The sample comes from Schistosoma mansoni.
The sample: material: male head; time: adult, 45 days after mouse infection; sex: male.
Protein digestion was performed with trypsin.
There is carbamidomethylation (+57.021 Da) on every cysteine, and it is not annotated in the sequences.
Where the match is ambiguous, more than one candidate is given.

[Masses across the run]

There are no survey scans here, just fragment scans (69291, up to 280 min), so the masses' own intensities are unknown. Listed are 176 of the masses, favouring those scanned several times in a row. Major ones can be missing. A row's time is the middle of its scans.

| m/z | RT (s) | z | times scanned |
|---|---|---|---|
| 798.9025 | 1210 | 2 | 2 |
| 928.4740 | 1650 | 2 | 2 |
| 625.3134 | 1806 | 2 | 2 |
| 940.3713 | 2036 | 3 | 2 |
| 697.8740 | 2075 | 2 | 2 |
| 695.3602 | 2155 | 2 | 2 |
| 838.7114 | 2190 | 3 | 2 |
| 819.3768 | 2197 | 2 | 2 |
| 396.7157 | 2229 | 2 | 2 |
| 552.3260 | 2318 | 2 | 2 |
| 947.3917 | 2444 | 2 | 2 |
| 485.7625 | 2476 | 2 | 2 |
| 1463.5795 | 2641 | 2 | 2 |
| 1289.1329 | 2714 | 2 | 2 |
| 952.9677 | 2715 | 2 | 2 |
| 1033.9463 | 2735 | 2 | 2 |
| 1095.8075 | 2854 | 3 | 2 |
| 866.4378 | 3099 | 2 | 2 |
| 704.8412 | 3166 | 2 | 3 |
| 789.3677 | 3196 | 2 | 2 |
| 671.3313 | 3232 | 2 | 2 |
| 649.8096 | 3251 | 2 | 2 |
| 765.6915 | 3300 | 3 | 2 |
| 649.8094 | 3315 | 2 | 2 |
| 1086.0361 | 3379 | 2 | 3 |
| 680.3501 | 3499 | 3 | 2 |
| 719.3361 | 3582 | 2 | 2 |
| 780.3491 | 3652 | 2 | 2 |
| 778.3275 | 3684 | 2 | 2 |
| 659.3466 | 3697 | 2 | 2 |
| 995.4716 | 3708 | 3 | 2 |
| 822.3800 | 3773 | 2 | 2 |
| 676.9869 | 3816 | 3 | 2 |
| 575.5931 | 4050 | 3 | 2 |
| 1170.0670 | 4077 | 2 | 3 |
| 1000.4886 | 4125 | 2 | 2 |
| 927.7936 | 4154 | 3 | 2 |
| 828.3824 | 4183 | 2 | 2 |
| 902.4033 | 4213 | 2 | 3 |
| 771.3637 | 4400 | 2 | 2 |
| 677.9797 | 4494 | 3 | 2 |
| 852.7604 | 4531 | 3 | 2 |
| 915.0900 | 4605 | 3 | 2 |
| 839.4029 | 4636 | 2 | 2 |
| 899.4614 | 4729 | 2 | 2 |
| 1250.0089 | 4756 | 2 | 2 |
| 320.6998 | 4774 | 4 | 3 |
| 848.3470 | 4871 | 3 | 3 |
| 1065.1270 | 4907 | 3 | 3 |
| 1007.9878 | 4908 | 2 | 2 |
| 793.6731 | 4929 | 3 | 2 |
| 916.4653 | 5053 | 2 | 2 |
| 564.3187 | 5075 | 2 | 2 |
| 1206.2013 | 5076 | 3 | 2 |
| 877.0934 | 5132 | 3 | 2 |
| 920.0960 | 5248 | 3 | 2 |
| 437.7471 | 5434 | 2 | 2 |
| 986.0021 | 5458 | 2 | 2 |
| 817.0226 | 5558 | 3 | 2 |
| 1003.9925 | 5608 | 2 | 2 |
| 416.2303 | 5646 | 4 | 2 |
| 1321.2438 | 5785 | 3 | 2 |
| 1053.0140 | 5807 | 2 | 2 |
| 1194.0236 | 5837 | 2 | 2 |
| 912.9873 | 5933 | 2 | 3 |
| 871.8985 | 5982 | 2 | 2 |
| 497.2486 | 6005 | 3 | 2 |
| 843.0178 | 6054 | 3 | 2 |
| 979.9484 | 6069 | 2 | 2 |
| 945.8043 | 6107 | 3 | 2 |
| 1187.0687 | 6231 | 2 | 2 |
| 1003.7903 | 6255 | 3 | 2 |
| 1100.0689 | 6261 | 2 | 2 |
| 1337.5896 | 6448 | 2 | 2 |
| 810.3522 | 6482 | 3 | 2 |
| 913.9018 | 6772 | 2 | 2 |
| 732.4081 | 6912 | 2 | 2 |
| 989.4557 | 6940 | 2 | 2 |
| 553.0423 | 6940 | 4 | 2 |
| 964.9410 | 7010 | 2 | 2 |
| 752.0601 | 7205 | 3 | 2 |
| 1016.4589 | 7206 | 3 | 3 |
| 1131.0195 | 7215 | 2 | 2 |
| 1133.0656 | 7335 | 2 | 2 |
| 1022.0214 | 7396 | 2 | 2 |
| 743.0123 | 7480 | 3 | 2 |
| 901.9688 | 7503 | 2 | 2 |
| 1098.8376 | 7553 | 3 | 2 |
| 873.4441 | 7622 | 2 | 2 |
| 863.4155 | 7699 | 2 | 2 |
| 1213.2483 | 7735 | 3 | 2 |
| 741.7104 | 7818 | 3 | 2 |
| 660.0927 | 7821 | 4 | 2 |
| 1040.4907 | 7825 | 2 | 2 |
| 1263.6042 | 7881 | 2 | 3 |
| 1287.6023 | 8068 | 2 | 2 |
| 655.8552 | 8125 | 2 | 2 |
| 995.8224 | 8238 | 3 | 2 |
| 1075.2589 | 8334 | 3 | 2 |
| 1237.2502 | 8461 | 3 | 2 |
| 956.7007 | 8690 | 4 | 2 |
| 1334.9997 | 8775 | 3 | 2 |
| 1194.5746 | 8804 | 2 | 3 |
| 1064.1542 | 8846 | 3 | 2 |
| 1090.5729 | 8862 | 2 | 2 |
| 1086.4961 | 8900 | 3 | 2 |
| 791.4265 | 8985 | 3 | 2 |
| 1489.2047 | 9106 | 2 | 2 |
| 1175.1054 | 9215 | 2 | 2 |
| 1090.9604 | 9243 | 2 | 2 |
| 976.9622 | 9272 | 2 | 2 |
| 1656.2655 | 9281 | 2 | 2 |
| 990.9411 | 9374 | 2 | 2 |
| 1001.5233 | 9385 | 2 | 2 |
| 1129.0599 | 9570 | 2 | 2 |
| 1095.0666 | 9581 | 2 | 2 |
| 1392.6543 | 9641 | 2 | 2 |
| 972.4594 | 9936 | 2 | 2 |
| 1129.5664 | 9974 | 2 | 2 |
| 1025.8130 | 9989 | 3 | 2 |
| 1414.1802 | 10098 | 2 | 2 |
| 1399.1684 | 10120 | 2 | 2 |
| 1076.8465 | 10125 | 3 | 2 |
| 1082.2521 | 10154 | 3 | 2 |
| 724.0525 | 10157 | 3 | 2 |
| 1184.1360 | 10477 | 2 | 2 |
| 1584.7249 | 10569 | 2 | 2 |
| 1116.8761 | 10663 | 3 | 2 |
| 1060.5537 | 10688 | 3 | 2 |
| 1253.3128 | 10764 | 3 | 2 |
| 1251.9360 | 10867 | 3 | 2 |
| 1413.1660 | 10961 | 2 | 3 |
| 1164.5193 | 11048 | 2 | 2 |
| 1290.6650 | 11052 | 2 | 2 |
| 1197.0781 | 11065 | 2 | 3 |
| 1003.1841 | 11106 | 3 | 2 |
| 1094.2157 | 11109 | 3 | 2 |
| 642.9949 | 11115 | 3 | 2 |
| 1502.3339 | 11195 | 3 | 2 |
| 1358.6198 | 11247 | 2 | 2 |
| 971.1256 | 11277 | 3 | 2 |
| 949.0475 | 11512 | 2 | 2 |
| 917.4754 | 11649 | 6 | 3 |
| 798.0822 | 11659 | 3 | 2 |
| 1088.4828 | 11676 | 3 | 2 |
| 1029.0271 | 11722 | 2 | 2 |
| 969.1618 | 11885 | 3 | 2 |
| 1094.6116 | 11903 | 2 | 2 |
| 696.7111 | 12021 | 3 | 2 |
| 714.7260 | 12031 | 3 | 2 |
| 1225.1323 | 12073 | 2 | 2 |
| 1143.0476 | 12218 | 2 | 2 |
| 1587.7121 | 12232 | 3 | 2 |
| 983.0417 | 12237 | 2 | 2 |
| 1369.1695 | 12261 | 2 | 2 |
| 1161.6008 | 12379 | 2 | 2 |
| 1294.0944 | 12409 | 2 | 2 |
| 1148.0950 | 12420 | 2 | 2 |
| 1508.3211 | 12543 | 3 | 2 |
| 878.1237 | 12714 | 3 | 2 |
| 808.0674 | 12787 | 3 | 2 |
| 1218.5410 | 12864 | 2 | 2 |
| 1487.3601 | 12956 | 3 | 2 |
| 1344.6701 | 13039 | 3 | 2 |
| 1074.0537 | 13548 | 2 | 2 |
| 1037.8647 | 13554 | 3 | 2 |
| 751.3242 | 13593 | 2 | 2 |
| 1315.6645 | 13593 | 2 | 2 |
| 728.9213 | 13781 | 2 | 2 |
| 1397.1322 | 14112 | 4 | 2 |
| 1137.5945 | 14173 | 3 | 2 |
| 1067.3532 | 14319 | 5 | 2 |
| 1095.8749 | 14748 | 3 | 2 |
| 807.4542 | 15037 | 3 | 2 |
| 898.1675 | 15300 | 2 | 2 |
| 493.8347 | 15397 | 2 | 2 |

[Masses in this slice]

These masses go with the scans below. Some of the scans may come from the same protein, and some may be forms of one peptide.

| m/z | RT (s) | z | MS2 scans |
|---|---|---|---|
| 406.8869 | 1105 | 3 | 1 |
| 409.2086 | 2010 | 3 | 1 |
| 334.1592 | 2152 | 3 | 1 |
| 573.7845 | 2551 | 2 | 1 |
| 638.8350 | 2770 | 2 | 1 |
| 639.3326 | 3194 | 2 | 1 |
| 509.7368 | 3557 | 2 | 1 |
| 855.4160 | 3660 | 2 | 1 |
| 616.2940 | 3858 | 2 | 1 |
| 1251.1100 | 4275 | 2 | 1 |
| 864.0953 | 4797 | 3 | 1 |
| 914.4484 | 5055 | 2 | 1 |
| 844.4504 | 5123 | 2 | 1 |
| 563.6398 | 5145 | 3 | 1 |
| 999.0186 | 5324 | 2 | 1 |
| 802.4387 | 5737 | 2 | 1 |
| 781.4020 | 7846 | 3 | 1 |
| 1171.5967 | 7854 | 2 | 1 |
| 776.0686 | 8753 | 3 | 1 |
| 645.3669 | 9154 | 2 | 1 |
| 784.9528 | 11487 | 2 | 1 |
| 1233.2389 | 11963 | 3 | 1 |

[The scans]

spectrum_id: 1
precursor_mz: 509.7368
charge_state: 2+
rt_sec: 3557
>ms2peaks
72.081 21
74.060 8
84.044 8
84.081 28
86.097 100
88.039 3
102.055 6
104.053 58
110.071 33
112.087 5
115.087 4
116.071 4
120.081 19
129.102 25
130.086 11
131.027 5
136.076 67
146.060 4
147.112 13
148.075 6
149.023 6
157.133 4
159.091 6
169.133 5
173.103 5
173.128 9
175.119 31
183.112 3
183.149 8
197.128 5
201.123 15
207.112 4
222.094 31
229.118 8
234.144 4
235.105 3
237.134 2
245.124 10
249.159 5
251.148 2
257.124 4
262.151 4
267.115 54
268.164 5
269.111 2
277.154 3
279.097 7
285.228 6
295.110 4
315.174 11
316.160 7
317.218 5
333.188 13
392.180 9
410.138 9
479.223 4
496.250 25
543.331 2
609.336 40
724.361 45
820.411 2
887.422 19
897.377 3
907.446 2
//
Best candidate: MYDLYASR
ID confidence: 0.99
Assigned peaks: 86.097 imm. L/I | 88.039 imm. D | 104.053 imm. M | 112.087 imm. R-NH3 | 136.076 imm. Y | 175.119 y1 | 201.123 DL-CO internal | 229.118 DL internal | 245.124 y2-NH3 | 249.159 LY-CO internal | 262.151 y2 | 267.115 a2 | 277.154 LY internal | 279.097 YD internal | 295.110 b2 | 315.174 y3-H2O | 316.160 y3-NH3 | 333.188 y3 | 392.180 YDL internal | 410.138 b3 | 479.223 y4-NH3 | 496.250 y4 | 609.336 y5 | 724.361 y6 | 887.422 y7

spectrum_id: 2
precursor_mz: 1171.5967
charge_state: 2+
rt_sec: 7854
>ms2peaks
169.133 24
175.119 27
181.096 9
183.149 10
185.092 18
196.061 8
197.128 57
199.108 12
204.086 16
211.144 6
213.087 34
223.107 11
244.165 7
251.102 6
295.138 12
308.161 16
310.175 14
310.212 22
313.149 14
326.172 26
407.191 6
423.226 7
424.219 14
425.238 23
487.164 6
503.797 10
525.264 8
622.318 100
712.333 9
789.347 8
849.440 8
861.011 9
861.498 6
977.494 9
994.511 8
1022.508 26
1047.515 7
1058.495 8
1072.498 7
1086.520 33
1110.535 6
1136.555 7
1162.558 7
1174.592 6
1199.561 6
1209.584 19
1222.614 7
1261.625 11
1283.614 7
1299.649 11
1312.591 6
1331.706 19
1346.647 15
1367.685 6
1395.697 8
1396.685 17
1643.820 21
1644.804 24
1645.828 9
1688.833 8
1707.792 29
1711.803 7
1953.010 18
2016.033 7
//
Best candidate: DPIPVLPTVHYNM(+15.99)GGIPTNYK
ID confidence: 0.99
Assigned peaks: 185.092 a2 | 213.087 b2 | 295.138 PTN-H2O internal | 308.161 b3-H2O | 310.175 y2 | 310.212 IPV internal | 313.149 PTN internal | 326.172 b3 | 407.191 y3-NH3 | 423.226 b4 | 424.219 y3 | 525.264 y4 | 622.318 y5 | 849.440 y8 | 1110.535 y10 | 1209.584 y11-CH4SO | 1346.647 y12-CH4SO | 1643.820 y15-CH4SO | 1707.792 y15 | 1953.010 y18-CH4SO

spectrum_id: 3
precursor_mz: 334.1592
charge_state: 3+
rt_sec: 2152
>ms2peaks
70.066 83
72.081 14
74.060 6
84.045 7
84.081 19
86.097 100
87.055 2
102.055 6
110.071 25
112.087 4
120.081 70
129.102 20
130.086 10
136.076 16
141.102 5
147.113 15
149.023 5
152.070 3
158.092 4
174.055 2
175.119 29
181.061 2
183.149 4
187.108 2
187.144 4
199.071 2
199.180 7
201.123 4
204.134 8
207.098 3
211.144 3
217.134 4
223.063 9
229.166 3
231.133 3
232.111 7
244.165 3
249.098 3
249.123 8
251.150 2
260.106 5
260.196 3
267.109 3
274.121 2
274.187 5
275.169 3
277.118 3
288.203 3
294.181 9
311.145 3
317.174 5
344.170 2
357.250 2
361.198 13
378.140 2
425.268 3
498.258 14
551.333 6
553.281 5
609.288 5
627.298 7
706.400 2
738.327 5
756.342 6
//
Best candidate: PFEEHWR
ID confidence: 0.99
Assigned peaks: 70.066 imm. P | 84.045 imm. E-H2O | 102.055 imm. E | 110.071 imm. H | 112.087 imm. R-NH3 | 120.081 imm. F | 158.092 y1-NH3 | 175.119 y1 | 217.134 a2 | 249.098 EH-H2O internal | 249.123 FE-CO internal | 267.109 EH internal | 277.118 FE internal | 344.170 y2-NH3 | 361.198 y2 | 498.258 y3 | 609.288 y4-H2O | 627.298 y4 | 738.327 y5-H2O | 756.342 y5

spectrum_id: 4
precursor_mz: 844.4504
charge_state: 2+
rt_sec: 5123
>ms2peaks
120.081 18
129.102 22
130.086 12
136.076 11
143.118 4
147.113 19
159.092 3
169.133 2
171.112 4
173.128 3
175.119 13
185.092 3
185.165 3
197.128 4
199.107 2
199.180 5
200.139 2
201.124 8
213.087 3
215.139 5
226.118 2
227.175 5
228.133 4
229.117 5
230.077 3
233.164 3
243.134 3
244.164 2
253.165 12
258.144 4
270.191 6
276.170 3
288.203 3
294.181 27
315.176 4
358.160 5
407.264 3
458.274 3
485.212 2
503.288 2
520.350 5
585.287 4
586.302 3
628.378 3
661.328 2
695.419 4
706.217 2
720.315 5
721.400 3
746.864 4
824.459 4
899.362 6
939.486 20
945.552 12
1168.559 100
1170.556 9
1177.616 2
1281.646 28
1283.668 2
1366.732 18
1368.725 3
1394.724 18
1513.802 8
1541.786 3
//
Best candidate: IRPTVQEDGGDIIFK
ID confidence: 0.99
Assigned peaks: 120.081 imm. F | 129.102 y1-H2O | 130.086 y1-NH3 | 147.113 y1 | 171.112 PT-CO internal | 173.128 TV-CO internal | 199.107 PT internal | 199.180 II-CO internal | 200.139 VQ-CO internal | 201.124 TV internal | 227.175 II internal | 228.133 VQ internal | 229.117 DI internal | 230.077 DGG internal | 253.165 b2-NH3 | 270.191 b2 | 276.170 y2-H2O | 294.181 y2 | 407.264 y3 | 520.350 y4 | 661.328 y12²⁺ | 695.419 b6 | 824.459 b7 | 939.486 b8 | 1168.559 b11 | 1281.646 b12 | 1366.732 a13 | 1394.724 b13 | 1513.802 a14 | 1541.786 b14

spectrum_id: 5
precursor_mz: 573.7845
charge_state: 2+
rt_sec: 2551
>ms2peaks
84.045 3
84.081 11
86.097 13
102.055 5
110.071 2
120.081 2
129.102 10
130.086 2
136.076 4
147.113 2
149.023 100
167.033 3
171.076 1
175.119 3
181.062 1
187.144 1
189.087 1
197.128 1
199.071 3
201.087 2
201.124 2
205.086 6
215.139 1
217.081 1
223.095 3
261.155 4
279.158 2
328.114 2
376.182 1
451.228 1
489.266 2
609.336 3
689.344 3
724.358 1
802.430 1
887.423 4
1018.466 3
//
Relative to scan 1, the neutral mass is about 128.10 Da heavier. Recurring here: scan 1's y1, y5, y6 and y7.
Best candidate: KMYDLYASR
ID confidence: 0.99
Assigned peaks: 84.081 imm. K-NH3 | 86.097 imm. L/I | 136.076 imm. Y | 175.119 y1 | 609.336 y5 | 724.358 y6 | 887.423 y7 | 1018.466 y8

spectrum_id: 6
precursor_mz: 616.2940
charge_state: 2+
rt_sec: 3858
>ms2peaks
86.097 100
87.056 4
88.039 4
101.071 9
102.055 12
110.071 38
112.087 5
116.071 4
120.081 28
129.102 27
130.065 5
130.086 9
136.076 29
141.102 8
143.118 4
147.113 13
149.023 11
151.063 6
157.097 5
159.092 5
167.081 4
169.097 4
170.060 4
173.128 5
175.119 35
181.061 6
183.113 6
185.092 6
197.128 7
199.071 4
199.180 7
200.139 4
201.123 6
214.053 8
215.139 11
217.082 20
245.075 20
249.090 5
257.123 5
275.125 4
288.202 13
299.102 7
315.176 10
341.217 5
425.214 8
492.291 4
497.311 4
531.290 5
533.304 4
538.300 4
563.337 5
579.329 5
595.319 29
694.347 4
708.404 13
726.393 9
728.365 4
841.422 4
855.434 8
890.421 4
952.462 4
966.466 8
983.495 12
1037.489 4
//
Best candidate: TM(+15.99)QEYAAVFR
ID confidence: 0.99
Assigned peaks: 101.071 imm. Q | 102.055 imm. E | 112.087 imm. R-NH3 | 120.081 imm. F | 136.076 imm. Y | 175.119 y1 | 185.092 b2-CH4SO | 249.090 b2 | 492.291 y4 | 726.393 y6 | 855.434 y7 | 966.466 y8-NH3 | 983.495 y8

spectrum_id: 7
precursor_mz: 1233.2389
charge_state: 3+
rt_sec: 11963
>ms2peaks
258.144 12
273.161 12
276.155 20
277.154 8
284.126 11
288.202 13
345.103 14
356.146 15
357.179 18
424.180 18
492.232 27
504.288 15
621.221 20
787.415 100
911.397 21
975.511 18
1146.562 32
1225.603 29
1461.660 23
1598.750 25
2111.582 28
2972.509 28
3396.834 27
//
Best candidate: NDDFEWAVIKPDVYATIM(+15.99)DFYSSGQPVVSEEK as its M+2 isotope
ID confidence: 0.55
Also possible: none of these, 0.45
Assigned peaks: 258.144 y2-H2O | 276.155 y2 | 345.103 b3 | 492.232 y4 | 621.221 b5 | 787.415 y7 | 1146.562 y11

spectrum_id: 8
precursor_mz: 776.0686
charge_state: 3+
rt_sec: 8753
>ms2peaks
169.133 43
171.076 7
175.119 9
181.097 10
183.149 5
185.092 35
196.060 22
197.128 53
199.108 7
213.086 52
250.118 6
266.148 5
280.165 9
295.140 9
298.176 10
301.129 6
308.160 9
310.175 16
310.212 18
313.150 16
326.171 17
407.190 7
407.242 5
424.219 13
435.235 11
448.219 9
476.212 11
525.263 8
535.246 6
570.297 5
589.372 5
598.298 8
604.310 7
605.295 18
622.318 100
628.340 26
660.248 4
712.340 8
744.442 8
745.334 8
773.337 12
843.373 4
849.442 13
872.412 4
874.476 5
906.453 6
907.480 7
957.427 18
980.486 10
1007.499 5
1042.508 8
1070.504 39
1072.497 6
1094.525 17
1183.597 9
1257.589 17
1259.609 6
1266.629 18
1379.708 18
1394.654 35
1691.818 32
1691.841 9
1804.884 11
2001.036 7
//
Against scan 2, the neutral mass is about 15.99 Da lighter. The peaks in common include that scan's b2, b3, y2, y3, y4, y5 and y8. Shifted by that mass: scan 2's y10 to 1094.525, y15 to 1691.818.
Best candidate: DPIPVLPTVHYNMGGIPTNYK
ID confidence: 0.99
Assigned peaks: 169.133 PV-CO internal | 181.097 PT-H2O internal | 185.092 a2 | 197.128 PV internal | 199.108 PT internal | 213.086 b2 | 295.140 PTN-H2O internal | 298.176 a3 | 301.129 HY internal | 308.160 b3-H2O | 310.175 y2 | 310.212 IPV internal | 313.150 PTN internal | 326.171 b3 | 407.190 y3-NH3 | 424.219 y3 | 435.235 PTVH internal | 476.212 PTNY internal | 525.263 y4 | 598.298 PTVHY internal | 604.310 y5-H2O | 605.295 y5-NH3 | 622.318 y5 | 712.340 PTVHYN internal | 849.442 y8 | 980.486 y9 | 1094.525 y10 | 1257.589 y11 | 1394.654 y12 | 1691.818 y15 | 1804.884 y16 | 2001.036 y18

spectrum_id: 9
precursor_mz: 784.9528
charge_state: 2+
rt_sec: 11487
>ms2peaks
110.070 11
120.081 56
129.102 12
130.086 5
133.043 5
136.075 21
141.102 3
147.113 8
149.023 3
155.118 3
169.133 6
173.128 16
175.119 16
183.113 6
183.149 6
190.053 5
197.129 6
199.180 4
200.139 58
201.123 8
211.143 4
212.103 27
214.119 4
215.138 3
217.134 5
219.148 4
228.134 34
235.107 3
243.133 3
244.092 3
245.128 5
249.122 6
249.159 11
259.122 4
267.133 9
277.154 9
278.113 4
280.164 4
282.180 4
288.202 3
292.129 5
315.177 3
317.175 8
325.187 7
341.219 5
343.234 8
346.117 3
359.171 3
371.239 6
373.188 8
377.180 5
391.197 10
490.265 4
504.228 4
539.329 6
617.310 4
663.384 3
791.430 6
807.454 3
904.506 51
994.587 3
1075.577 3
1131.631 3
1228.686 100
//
Best candidate: NIIPNIPFQMLLR
ID confidence: 0.99
Assigned peaks: 120.081 imm. F | 175.119 y1 | 183.149 IP-CO internal | 200.139 a2 | 211.143 IP internal | 212.103 PN internal | 217.134 PF-CO internal | 228.134 b2 | 245.128 PF internal | 288.202 y2 | 325.187 IPN internal | 341.219 b3 | 373.188 PFQ internal | 504.228 PFQM internal | 617.310 PFQML internal | 807.454 y6 | 904.506 y7 | 1131.631 y9 | 1228.686 y10

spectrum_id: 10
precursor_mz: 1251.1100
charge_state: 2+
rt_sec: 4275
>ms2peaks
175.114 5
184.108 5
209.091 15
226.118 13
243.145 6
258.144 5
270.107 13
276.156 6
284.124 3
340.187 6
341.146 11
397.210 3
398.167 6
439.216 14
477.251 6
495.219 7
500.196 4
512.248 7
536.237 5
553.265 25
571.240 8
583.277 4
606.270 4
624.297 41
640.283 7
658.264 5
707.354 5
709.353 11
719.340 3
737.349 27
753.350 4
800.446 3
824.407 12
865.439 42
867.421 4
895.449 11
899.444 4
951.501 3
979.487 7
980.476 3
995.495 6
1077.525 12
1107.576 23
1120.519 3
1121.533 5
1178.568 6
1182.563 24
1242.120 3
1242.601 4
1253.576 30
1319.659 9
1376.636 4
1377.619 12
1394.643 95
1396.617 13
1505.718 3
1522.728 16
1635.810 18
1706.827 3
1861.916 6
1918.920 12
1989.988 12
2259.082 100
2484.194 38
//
Best candidate: NKPGDAGPELKPDTGEASIANYEK
ID confidence: 0.99
Assigned peaks: 226.118 b2-NH3 | 243.145 b2 | 258.144 y2-H2O | 270.107 PGD internal | 276.156 y2 | 284.124 GPE internal | 340.187 PEL internal | 341.146 PGDA internal | 397.210 GPEL internal | 398.167 PGDAG internal | 439.216 y3 | 495.219 b5-NH3 | 500.196 PDTGE internal | 512.248 b5 | 536.237 y4-NH3 | 553.265 y4 | 571.240 PDTGEA internal | 583.277 b6 | 624.297 y5 | 640.283 y12-H2O²⁺ | 719.340 b8-H2O | 737.349 b8 | 753.350 y14-NH3²⁺ | 824.407 y7 | 895.449 y8 | 979.487 b10 | 995.495 y19²⁺ | 1107.576 b11 | 1121.533 y22-NH3²⁺ | 1182.563 y11 | 1242.120 prec-H2O²⁺ | 1242.601 prec-NH3²⁺ | 1319.659 b13 | 1376.636 y13-H2O | 1377.619 y13-NH3 | 1394.643 y13 | 1505.718 y14-NH3 | 1522.728 y14 | 1635.810 y15 | 1861.916 y17 | 1918.920 y18 | 1989.988 y19 | 2259.082 y22

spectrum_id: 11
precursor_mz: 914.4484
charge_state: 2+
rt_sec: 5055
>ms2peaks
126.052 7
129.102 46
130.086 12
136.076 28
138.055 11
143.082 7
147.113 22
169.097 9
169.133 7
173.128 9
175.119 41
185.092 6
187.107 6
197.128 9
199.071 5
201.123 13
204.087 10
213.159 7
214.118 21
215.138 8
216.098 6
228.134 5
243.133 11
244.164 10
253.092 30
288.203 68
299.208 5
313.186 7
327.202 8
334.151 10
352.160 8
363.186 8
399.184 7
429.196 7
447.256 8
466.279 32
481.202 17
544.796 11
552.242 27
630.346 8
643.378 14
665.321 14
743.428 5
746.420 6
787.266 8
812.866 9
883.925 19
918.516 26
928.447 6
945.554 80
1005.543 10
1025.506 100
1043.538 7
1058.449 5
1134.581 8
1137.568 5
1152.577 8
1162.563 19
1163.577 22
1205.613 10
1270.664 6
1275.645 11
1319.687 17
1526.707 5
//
Best candidate: HDVEAIHPGYGFLSER as its M+1 isotope
ID confidence: 0.99
Assigned peaks: 136.076 imm. Y | 175.119 y1 | 253.092 b2 | 334.151 b3-H2O | 352.160 b3 | 481.202 b4 | 552.242 b5 | 665.321 b6 | 928.447 y8 | 1025.506 y9 | 1162.563 y10 | 1275.645 y11

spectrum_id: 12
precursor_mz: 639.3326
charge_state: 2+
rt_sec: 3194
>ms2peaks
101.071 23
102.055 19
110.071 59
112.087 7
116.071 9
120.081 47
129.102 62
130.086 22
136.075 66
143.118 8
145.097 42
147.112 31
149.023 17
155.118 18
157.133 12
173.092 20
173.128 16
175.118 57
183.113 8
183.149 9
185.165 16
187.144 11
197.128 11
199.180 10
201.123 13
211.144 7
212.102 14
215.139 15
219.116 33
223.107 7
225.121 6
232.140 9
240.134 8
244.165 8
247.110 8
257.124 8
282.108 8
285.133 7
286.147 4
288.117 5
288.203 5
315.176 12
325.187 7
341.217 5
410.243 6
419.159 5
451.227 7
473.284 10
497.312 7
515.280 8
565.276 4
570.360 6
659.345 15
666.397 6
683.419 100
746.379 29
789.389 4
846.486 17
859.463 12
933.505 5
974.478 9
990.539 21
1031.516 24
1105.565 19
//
Best candidate: TAN(+0.98)GSYPIAQVR
ID confidence: 0.99
Assigned peaks: 101.071 imm. Q | 112.087 imm. R-NH3 | 136.075 imm. Y | 145.097 a2 | 173.092 b2 | 175.118 y1 | 288.117 b3 | 410.243 PIAQ internal | 473.284 y4 | 666.397 y6-NH3 | 683.419 y6 | 846.486 y7 | 933.505 y8 | 990.539 y9 | 1105.565 y10

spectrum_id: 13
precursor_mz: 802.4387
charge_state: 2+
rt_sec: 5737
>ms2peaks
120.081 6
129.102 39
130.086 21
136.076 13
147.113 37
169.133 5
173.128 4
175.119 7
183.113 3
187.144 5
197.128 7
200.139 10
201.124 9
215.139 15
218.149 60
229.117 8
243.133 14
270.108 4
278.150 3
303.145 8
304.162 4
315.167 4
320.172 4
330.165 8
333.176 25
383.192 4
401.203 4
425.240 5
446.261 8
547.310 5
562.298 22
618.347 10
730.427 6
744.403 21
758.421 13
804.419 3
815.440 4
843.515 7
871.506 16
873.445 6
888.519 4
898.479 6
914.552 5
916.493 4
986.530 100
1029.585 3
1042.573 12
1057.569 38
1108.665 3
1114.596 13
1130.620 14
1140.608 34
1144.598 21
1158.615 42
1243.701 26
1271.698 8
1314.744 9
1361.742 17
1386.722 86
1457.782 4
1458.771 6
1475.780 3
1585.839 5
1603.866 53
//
Best candidate: LEYRPVIDATLDAK
ID confidence: 0.99
Assigned peaks: 129.102 y1-H2O | 130.086 y1-NH3 | 136.076 imm. Y | 147.113 y1 | 169.133 PV-CO internal | 197.128 PV internal | 200.139 y2-H2O | 201.124 y2-NH3 | 215.139 a2 | 218.149 y2 | 229.117 ID internal | 243.133 b2 | 315.167 y3-H2O | 320.172 YR internal | 330.165 TLD internal | 333.176 y3 | 401.203 IDAT internal | 425.240 PVID internal | 446.261 y4 | 547.310 y5 | 562.298 b4 | 618.347 y6 | 730.427 a6 | 758.421 b6 | 871.506 b7 | 986.530 b8 | 1042.573 y10 | 1057.569 b9 | 1130.620 a10 | 1140.608 b10-H2O | 1158.615 b10 | 1243.701 a11 | 1271.698 b11 | 1361.742 y12 | 1386.722 b12 | 1603.866 prec

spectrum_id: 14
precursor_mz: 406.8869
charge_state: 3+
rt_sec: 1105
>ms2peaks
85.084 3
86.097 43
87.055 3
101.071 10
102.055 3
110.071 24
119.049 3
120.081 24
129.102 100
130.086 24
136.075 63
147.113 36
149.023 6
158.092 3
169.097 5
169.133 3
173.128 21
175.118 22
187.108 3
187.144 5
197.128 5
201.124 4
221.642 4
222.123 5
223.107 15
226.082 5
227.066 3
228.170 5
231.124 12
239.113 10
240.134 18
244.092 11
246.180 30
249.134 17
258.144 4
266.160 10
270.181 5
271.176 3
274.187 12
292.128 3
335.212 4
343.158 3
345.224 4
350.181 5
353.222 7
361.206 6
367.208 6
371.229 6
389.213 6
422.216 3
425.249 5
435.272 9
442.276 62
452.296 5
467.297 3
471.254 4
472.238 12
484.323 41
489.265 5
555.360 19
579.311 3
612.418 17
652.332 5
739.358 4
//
Best candidate: KHTLSYQDVK
ID confidence: 0.99
Assigned peaks: 86.097 imm. L/I | 101.071 imm. Q | 110.071 imm. H | 129.102 y1-H2O | 130.086 y1-NH3 | 136.075 imm. Y | 147.113 y1 | 228.170 y2-H2O | 246.180 y2 | 249.134 b2-NH3 | 266.160 b2 | 343.158 QDV internal | 350.181 b3-NH3 | 361.206 y3 | 367.208 b3 | 471.254 y4-H2O | 472.238 y4-NH3 | 489.265 y4 | 652.332 y5 | 739.358 y6

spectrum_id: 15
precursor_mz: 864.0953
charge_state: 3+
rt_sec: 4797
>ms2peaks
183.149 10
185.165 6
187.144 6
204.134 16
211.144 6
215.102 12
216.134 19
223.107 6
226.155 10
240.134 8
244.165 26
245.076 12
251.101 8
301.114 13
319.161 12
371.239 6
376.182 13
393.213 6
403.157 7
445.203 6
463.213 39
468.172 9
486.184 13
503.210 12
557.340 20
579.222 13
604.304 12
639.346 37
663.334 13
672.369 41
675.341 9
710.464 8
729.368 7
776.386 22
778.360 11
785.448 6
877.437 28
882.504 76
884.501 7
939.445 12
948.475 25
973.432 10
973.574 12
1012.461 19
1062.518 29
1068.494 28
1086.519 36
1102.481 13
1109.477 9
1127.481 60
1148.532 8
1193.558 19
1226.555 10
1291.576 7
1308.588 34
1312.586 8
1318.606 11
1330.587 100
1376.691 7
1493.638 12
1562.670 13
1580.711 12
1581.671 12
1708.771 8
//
Best candidate: EDFPNRVDELDYSKPIDGQKPK
ID confidence: 0.99
Assigned peaks: 226.155 y2-H2O | 244.165 y2 | 245.076 b2 | 301.114 DGQ internal | 557.340 y5 | 639.346 PIDGQK internal | 672.369 y6 | 785.448 y7 | 882.504 y8 | 973.432 b8 | 1102.481 b9 | 1312.586 b11-H2O | 1330.587 b11 | 1493.638 b12 | 1562.670 b13-H2O | 1708.771 b14

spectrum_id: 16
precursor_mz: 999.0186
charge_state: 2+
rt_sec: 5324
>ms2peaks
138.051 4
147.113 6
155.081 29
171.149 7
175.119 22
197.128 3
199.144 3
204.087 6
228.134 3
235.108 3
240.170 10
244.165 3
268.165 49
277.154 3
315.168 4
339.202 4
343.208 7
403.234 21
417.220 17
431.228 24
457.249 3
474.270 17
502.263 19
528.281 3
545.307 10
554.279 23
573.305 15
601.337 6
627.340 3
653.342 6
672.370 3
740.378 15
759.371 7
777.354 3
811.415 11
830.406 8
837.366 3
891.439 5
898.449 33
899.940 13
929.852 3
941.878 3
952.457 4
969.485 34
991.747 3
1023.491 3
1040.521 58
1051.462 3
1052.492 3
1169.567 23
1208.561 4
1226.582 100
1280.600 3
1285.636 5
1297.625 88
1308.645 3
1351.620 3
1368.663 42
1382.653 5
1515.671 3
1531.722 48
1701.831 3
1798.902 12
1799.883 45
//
Best candidate: VVPGLYAAGEAASASVHGANR
ID confidence: 0.90
Assigned peaks: 155.081 PG internal | 171.149 a2 | 175.119 y1 | 197.128 VP internal | 199.144 b2 | 235.108 YA internal | 268.165 PGL internal | 277.154 LY internal | 417.220 y4 | 431.228 PGLY internal | 502.263 PGLYA internal | 554.279 y5 | 573.305 PGLYAA internal | 653.342 y6 | 740.378 y7 | 811.415 y8 | 891.439 y19-NH3²⁺ | 898.449 y9 | 899.940 y19²⁺ | 952.457 y10-NH3 | 969.485 y10 | 1023.491 y11-NH3 | 1040.521 y11 | 1169.567 y12 | 1226.582 y13 | 1280.600 y14-NH3 | 1297.625 y14 | 1368.663 y15 | 1531.722 y16 | 1701.831 y18

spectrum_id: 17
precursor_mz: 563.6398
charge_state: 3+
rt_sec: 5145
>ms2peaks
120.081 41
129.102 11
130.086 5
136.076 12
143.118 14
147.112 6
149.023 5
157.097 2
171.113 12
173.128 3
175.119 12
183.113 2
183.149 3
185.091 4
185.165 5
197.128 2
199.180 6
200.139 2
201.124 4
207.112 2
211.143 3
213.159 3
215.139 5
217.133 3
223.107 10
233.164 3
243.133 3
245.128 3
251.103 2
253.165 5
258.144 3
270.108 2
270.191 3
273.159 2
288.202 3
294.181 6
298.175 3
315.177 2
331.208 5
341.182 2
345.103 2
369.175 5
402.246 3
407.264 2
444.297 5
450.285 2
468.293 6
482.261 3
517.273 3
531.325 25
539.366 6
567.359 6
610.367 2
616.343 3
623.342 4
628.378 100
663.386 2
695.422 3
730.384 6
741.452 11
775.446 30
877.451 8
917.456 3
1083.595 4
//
Best candidate: IRPTVQEDGGDIIFK as its M+1 isotope
ID confidence: 0.95
Assigned peaks: 120.081 imm. F | 129.102 y1-H2O | 130.086 y1-NH3 | 147.112 y1 | 175.119 b3-H2O²⁺ | 253.165 b2-NH3 | 270.191 b2 | 294.181 y2 | 298.175 PTV internal | 345.103 DGGD internal | 407.264 y3 | 450.285 b4-H2O | 468.293 b4 | 539.366 a5 | 567.359 b5 | 695.422 b6

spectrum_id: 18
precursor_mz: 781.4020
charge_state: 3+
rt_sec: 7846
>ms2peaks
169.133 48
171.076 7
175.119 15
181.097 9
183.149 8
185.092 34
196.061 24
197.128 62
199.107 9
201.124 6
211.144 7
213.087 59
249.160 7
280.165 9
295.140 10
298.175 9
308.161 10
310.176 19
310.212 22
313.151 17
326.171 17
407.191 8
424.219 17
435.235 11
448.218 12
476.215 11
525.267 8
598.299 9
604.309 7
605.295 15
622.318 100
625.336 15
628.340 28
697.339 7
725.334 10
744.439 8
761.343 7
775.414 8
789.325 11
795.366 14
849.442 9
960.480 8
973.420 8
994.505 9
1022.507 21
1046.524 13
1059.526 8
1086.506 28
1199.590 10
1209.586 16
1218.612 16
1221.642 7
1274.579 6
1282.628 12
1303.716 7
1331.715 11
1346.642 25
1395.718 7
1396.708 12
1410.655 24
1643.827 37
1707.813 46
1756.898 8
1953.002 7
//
Same neutral mass as scan 2, in a different charge state and at about the same time. Recurring here: that scan's b2, b3, y2, y3, y4, y5, y8 and y15.
Best candidate: DPIPVLPTVHYNM(+15.99)GGIPTNYK
ID confidence: 0.99
Assigned peaks: 185.092 a2 | 213.087 b2 | 295.140 PTN-H2O internal | 298.175 a3 | 308.161 b3-H2O | 310.176 y2 | 310.212 IPV internal | 313.151 PTN internal | 326.171 b3 | 407.191 y3-NH3 | 424.219 y3 | 435.235 PTVH internal | 476.215 PTNY internal | 525.267 y4 | 598.299 PTVHY internal | 604.309 y5-H2O | 605.295 y5-NH3 | 622.318 y5 | 849.442 y8 | 960.480 y17²⁺ | 1046.524 y10-CH4SO | 1209.586 y11-CH4SO | 1346.642 y12-CH4SO | 1410.655 y12 | 1643.827 y15-CH4SO | 1707.813 y15 | 1756.898 y16-CH4SO

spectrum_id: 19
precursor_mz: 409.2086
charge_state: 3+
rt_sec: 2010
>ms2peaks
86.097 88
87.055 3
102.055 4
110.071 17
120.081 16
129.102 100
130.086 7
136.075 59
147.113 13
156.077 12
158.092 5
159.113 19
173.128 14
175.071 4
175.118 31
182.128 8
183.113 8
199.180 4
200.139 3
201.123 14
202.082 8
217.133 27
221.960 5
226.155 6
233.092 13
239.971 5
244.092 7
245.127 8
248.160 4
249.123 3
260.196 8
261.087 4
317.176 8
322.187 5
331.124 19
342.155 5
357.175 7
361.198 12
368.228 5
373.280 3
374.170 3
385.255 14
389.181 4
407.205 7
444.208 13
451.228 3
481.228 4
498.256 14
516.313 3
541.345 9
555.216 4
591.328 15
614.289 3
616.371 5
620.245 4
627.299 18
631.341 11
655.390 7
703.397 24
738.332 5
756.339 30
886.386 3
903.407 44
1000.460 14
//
Relative to scan 3, this peptide measures about 225.15 Da heavier. Shared peaks include scan 3's y1, y2, y3, y4 and y5.
Best candidate: PKPFEEHWR
ID confidence: 0.99
Assigned peaks: 102.055 imm. E | 110.071 imm. H | 120.081 imm. F | 158.092 y1-NH3 | 175.118 y1 | 226.155 b2 | 361.198 y2 | 374.170 PFE internal | 481.228 y3-NH3 | 498.256 y3 | 627.299 y4 | 738.332 y5-H2O | 756.339 y5 | 886.386 y6-NH3 | 903.407 y6 | 1000.460 y7

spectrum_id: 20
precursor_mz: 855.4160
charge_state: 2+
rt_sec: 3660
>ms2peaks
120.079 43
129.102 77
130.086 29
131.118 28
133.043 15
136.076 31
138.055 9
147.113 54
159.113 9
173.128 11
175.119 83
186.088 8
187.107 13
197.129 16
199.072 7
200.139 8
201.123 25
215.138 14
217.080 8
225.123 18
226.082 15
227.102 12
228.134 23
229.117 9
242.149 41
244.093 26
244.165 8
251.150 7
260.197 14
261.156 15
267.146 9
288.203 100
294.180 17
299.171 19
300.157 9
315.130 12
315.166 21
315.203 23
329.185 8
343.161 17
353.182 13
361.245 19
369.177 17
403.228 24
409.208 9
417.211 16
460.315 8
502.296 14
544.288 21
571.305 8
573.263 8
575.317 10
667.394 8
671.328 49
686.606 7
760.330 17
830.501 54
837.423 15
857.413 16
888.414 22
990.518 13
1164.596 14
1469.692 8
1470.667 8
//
Best candidate: LQGSCSSCPSSVVTLK
ID confidence: 0.99
Assigned peaks: 129.102 y1-H2O | 130.086 y1-NH3 | 133.043 imm. C(cam) | 147.113 y1 | 225.123 b2-NH3 | 242.149 b2 | 260.197 y2 | 299.171 b3 | 361.245 y3 | 369.177 b4-NH3 | 460.315 y4 | 571.305 PSSVVT internal | 830.501 y8 | 990.518 y9 | 1164.596 y11

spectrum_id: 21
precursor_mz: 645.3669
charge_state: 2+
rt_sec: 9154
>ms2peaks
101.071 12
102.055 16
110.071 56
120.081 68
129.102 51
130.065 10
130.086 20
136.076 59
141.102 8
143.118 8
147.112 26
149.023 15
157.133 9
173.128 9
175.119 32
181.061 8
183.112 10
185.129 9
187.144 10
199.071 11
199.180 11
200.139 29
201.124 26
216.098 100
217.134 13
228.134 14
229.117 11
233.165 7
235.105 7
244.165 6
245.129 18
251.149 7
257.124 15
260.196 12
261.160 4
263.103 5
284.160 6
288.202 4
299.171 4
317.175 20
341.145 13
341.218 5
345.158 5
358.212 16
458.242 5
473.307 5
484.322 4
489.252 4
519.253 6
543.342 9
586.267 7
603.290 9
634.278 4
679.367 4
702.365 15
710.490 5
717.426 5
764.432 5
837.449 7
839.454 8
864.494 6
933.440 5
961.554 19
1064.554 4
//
Best candidate: TNIPFLMNVIK
ID confidence: 0.99
Assigned peaks: 120.081 imm. F | 129.102 y1-H2O | 130.086 y1-NH3 | 147.112 y1 | 199.071 b2-NH3 | 216.098 b2 | 260.196 y2 | 345.158 MNV internal | 358.212 IPF internal | 458.242 LMNV internal | 473.307 y4 | 489.252 PFLM internal | 702.365 PFLMNV internal | 717.426 y6 | 864.494 y7 | 961.554 y8

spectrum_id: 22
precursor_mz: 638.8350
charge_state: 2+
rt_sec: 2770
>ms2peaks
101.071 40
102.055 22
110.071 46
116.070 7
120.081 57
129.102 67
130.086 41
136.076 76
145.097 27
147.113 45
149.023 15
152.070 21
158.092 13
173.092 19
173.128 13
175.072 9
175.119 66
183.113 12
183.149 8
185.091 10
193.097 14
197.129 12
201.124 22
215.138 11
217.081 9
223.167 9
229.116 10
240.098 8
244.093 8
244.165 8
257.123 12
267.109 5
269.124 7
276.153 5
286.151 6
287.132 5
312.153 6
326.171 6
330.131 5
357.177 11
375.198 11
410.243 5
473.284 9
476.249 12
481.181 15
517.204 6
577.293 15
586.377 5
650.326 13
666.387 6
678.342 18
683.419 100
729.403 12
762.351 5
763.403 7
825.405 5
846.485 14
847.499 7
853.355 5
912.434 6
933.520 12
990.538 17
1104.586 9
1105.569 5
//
Against scan 12, the neutral mass is about 1.00 Da lighter. The peaks in common include scan 12's b2, y1, y4, y6, y7, y8 and y9. Shifted by that mass: that scan's y10 to 1104.586.
Best candidate: TANGSYPIAQVR
ID confidence: 0.99
Assigned peaks: 101.071 imm. Q | 136.076 imm. Y | 145.097 a2 | 158.092 y1-NH3 | 173.092 b2 | 175.119 y1 | 269.124 b3-H2O | 287.132 b3 | 410.243 PIAQ internal | 473.284 y4 | 586.377 y5 | 666.387 y6-NH3 | 683.419 y6 | 846.485 y7 | 933.520 y8 | 990.538 y9 | 1104.586 y10

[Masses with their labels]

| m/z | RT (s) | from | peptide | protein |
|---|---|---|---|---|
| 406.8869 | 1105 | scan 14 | KHTLSYQDVK | Succinate dehydrogenase [ubiquinone] flavoprotein subunit, mitochondrial (G4LY63) |
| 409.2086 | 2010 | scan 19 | PKPFEEHWR | Succinate dehydrogenase [ubiquinone] flavoprotein subunit, mitochondrial (G4LY63) |
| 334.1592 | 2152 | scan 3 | PFEEHWR | Succinate dehydrogenase [ubiquinone] flavoprotein subunit, mitochondrial (G4LY63) |
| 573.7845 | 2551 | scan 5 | KMYDLYASR | Succinate dehydrogenase [ubiquinone] flavoprotein subunit, mitochondrial (G4LY63) |
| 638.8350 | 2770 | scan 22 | TANGSYPIAQVR | Succinate dehydrogenase [ubiquinone] flavoprotein subunit, mitochondrial (G4LY63) |
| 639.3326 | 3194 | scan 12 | TAN(+0.98)GSYPIAQVR | Succinate dehydrogenase [ubiquinone] flavoprotein subunit, mitochondrial (G4LY63) |
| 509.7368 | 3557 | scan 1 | MYDLYASR | Succinate dehydrogenase [ubiquinone] flavoprotein subunit, mitochondrial (G4LY63) |
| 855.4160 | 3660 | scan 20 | LQGSCSSCPSSVVTLK | NFU1 iron-sulfur cluster scaffold homolog, mitochondrial (A0A3Q0KTK2) |
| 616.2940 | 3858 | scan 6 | TM(+15.99)QEYAAVFR | Succinate dehydrogenase [ubiquinone] flavoprotein subunit, mitochondrial (G4LY63) |
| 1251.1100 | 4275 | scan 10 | NKPGDAGPELKPDTGEASIANYEK | Succinate dehydrogenase [ubiquinone] flavoprotein subunit, mitochondrial (G4LY63) |
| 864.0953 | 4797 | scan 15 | EDFPNRVDELDYSKPIDGQKPK | Succinate dehydrogenase [ubiquinone] flavoprotein subunit, mitochondrial (G4LY63) |
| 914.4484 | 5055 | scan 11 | HDVEAIHPGYGFLSER as its M+1 isotope | Pyruvate carboxylase (A0A3Q0KND4) |
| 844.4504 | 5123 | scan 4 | IRPTVQEDGGDIIFK | NFU1 iron-sulfur cluster scaffold homolog, mitochondrial (A0A3Q0KTK2) |
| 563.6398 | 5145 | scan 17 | IRPTVQEDGGDIIFK as its M+1 isotope | NFU1 iron-sulfur cluster scaffold homolog, mitochondrial (A0A3Q0KTK2) |
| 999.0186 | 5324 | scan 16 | VVPGLYAAGEAASASVHGANR | Succinate dehydrogenase [ubiquinone] flavoprotein subunit, mitochondrial (G4LY63) |
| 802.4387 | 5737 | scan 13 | LEYRPVIDATLDAK | Succinate dehydrogenase [ubiquinone] flavoprotein subunit, mitochondrial (G4LY63) |
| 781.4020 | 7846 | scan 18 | DPIPVLPTVHYNM(+15.99)GGIPTNYK | Succinate dehydrogenase [ubiquinone] flavoprotein subunit, mitochondrial (G4LY63) |
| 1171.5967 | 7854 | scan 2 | DPIPVLPTVHYNM(+15.99)GGIPTNYK | Succinate dehydrogenase [ubiquinone] flavoprotein subunit, mitochondrial (G4LY63) |
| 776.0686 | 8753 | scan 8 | DPIPVLPTVHYNMGGIPTNYK | Succinate dehydrogenase [ubiquinone] flavoprotein subunit, mitochondrial (G4LY63) |
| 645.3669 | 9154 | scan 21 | TNIPFLMNVIK | Pyruvate carboxylase (A0A3Q0KND4) |
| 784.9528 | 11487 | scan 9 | NIIPNIPFQMLLR | Pyruvate carboxylase (A0A3Q0KND4) |
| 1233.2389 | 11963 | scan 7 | NDDFEWAVIKPDVYATIM(+15.99)DFYSSGQPVVSEEK as its M+2 isotope (uncertain) | NFU1 iron-sulfur cluster scaffold homolog, mitochondrial (A0A3Q0KTK2), if the peptide is right |

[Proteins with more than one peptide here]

- Scans 1, 2, 3, 5, 6, 8, 10, 12, 13, 14, 15, 16, 18, 19 and 22: 12 peptides of Succinate dehydrogenase [ubiquinone] flavoprotein subunit, mitochondrial (G4LY63). These scans cover residues 381-401, 416-436, 460-483, 486-497, 503-512, 523-531, 581-619 and 625-638 of its 650 residues.
- Scans 4, 17 and 20: 2 peptides of NFU1 iron-sulfur cluster scaffold homolog, mitochondrial (A0A3Q0KTK2). These scans cover residues 146-160 and 171-186 of its 232 residues. Scan 7 may belong here too.
- Scans 9, 11 and 21: 3 peptides of Pyruvate carboxylase (A0A3Q0KND4). These scans cover residues 116-131, 465-475 and 641-653 of its 1187 residues.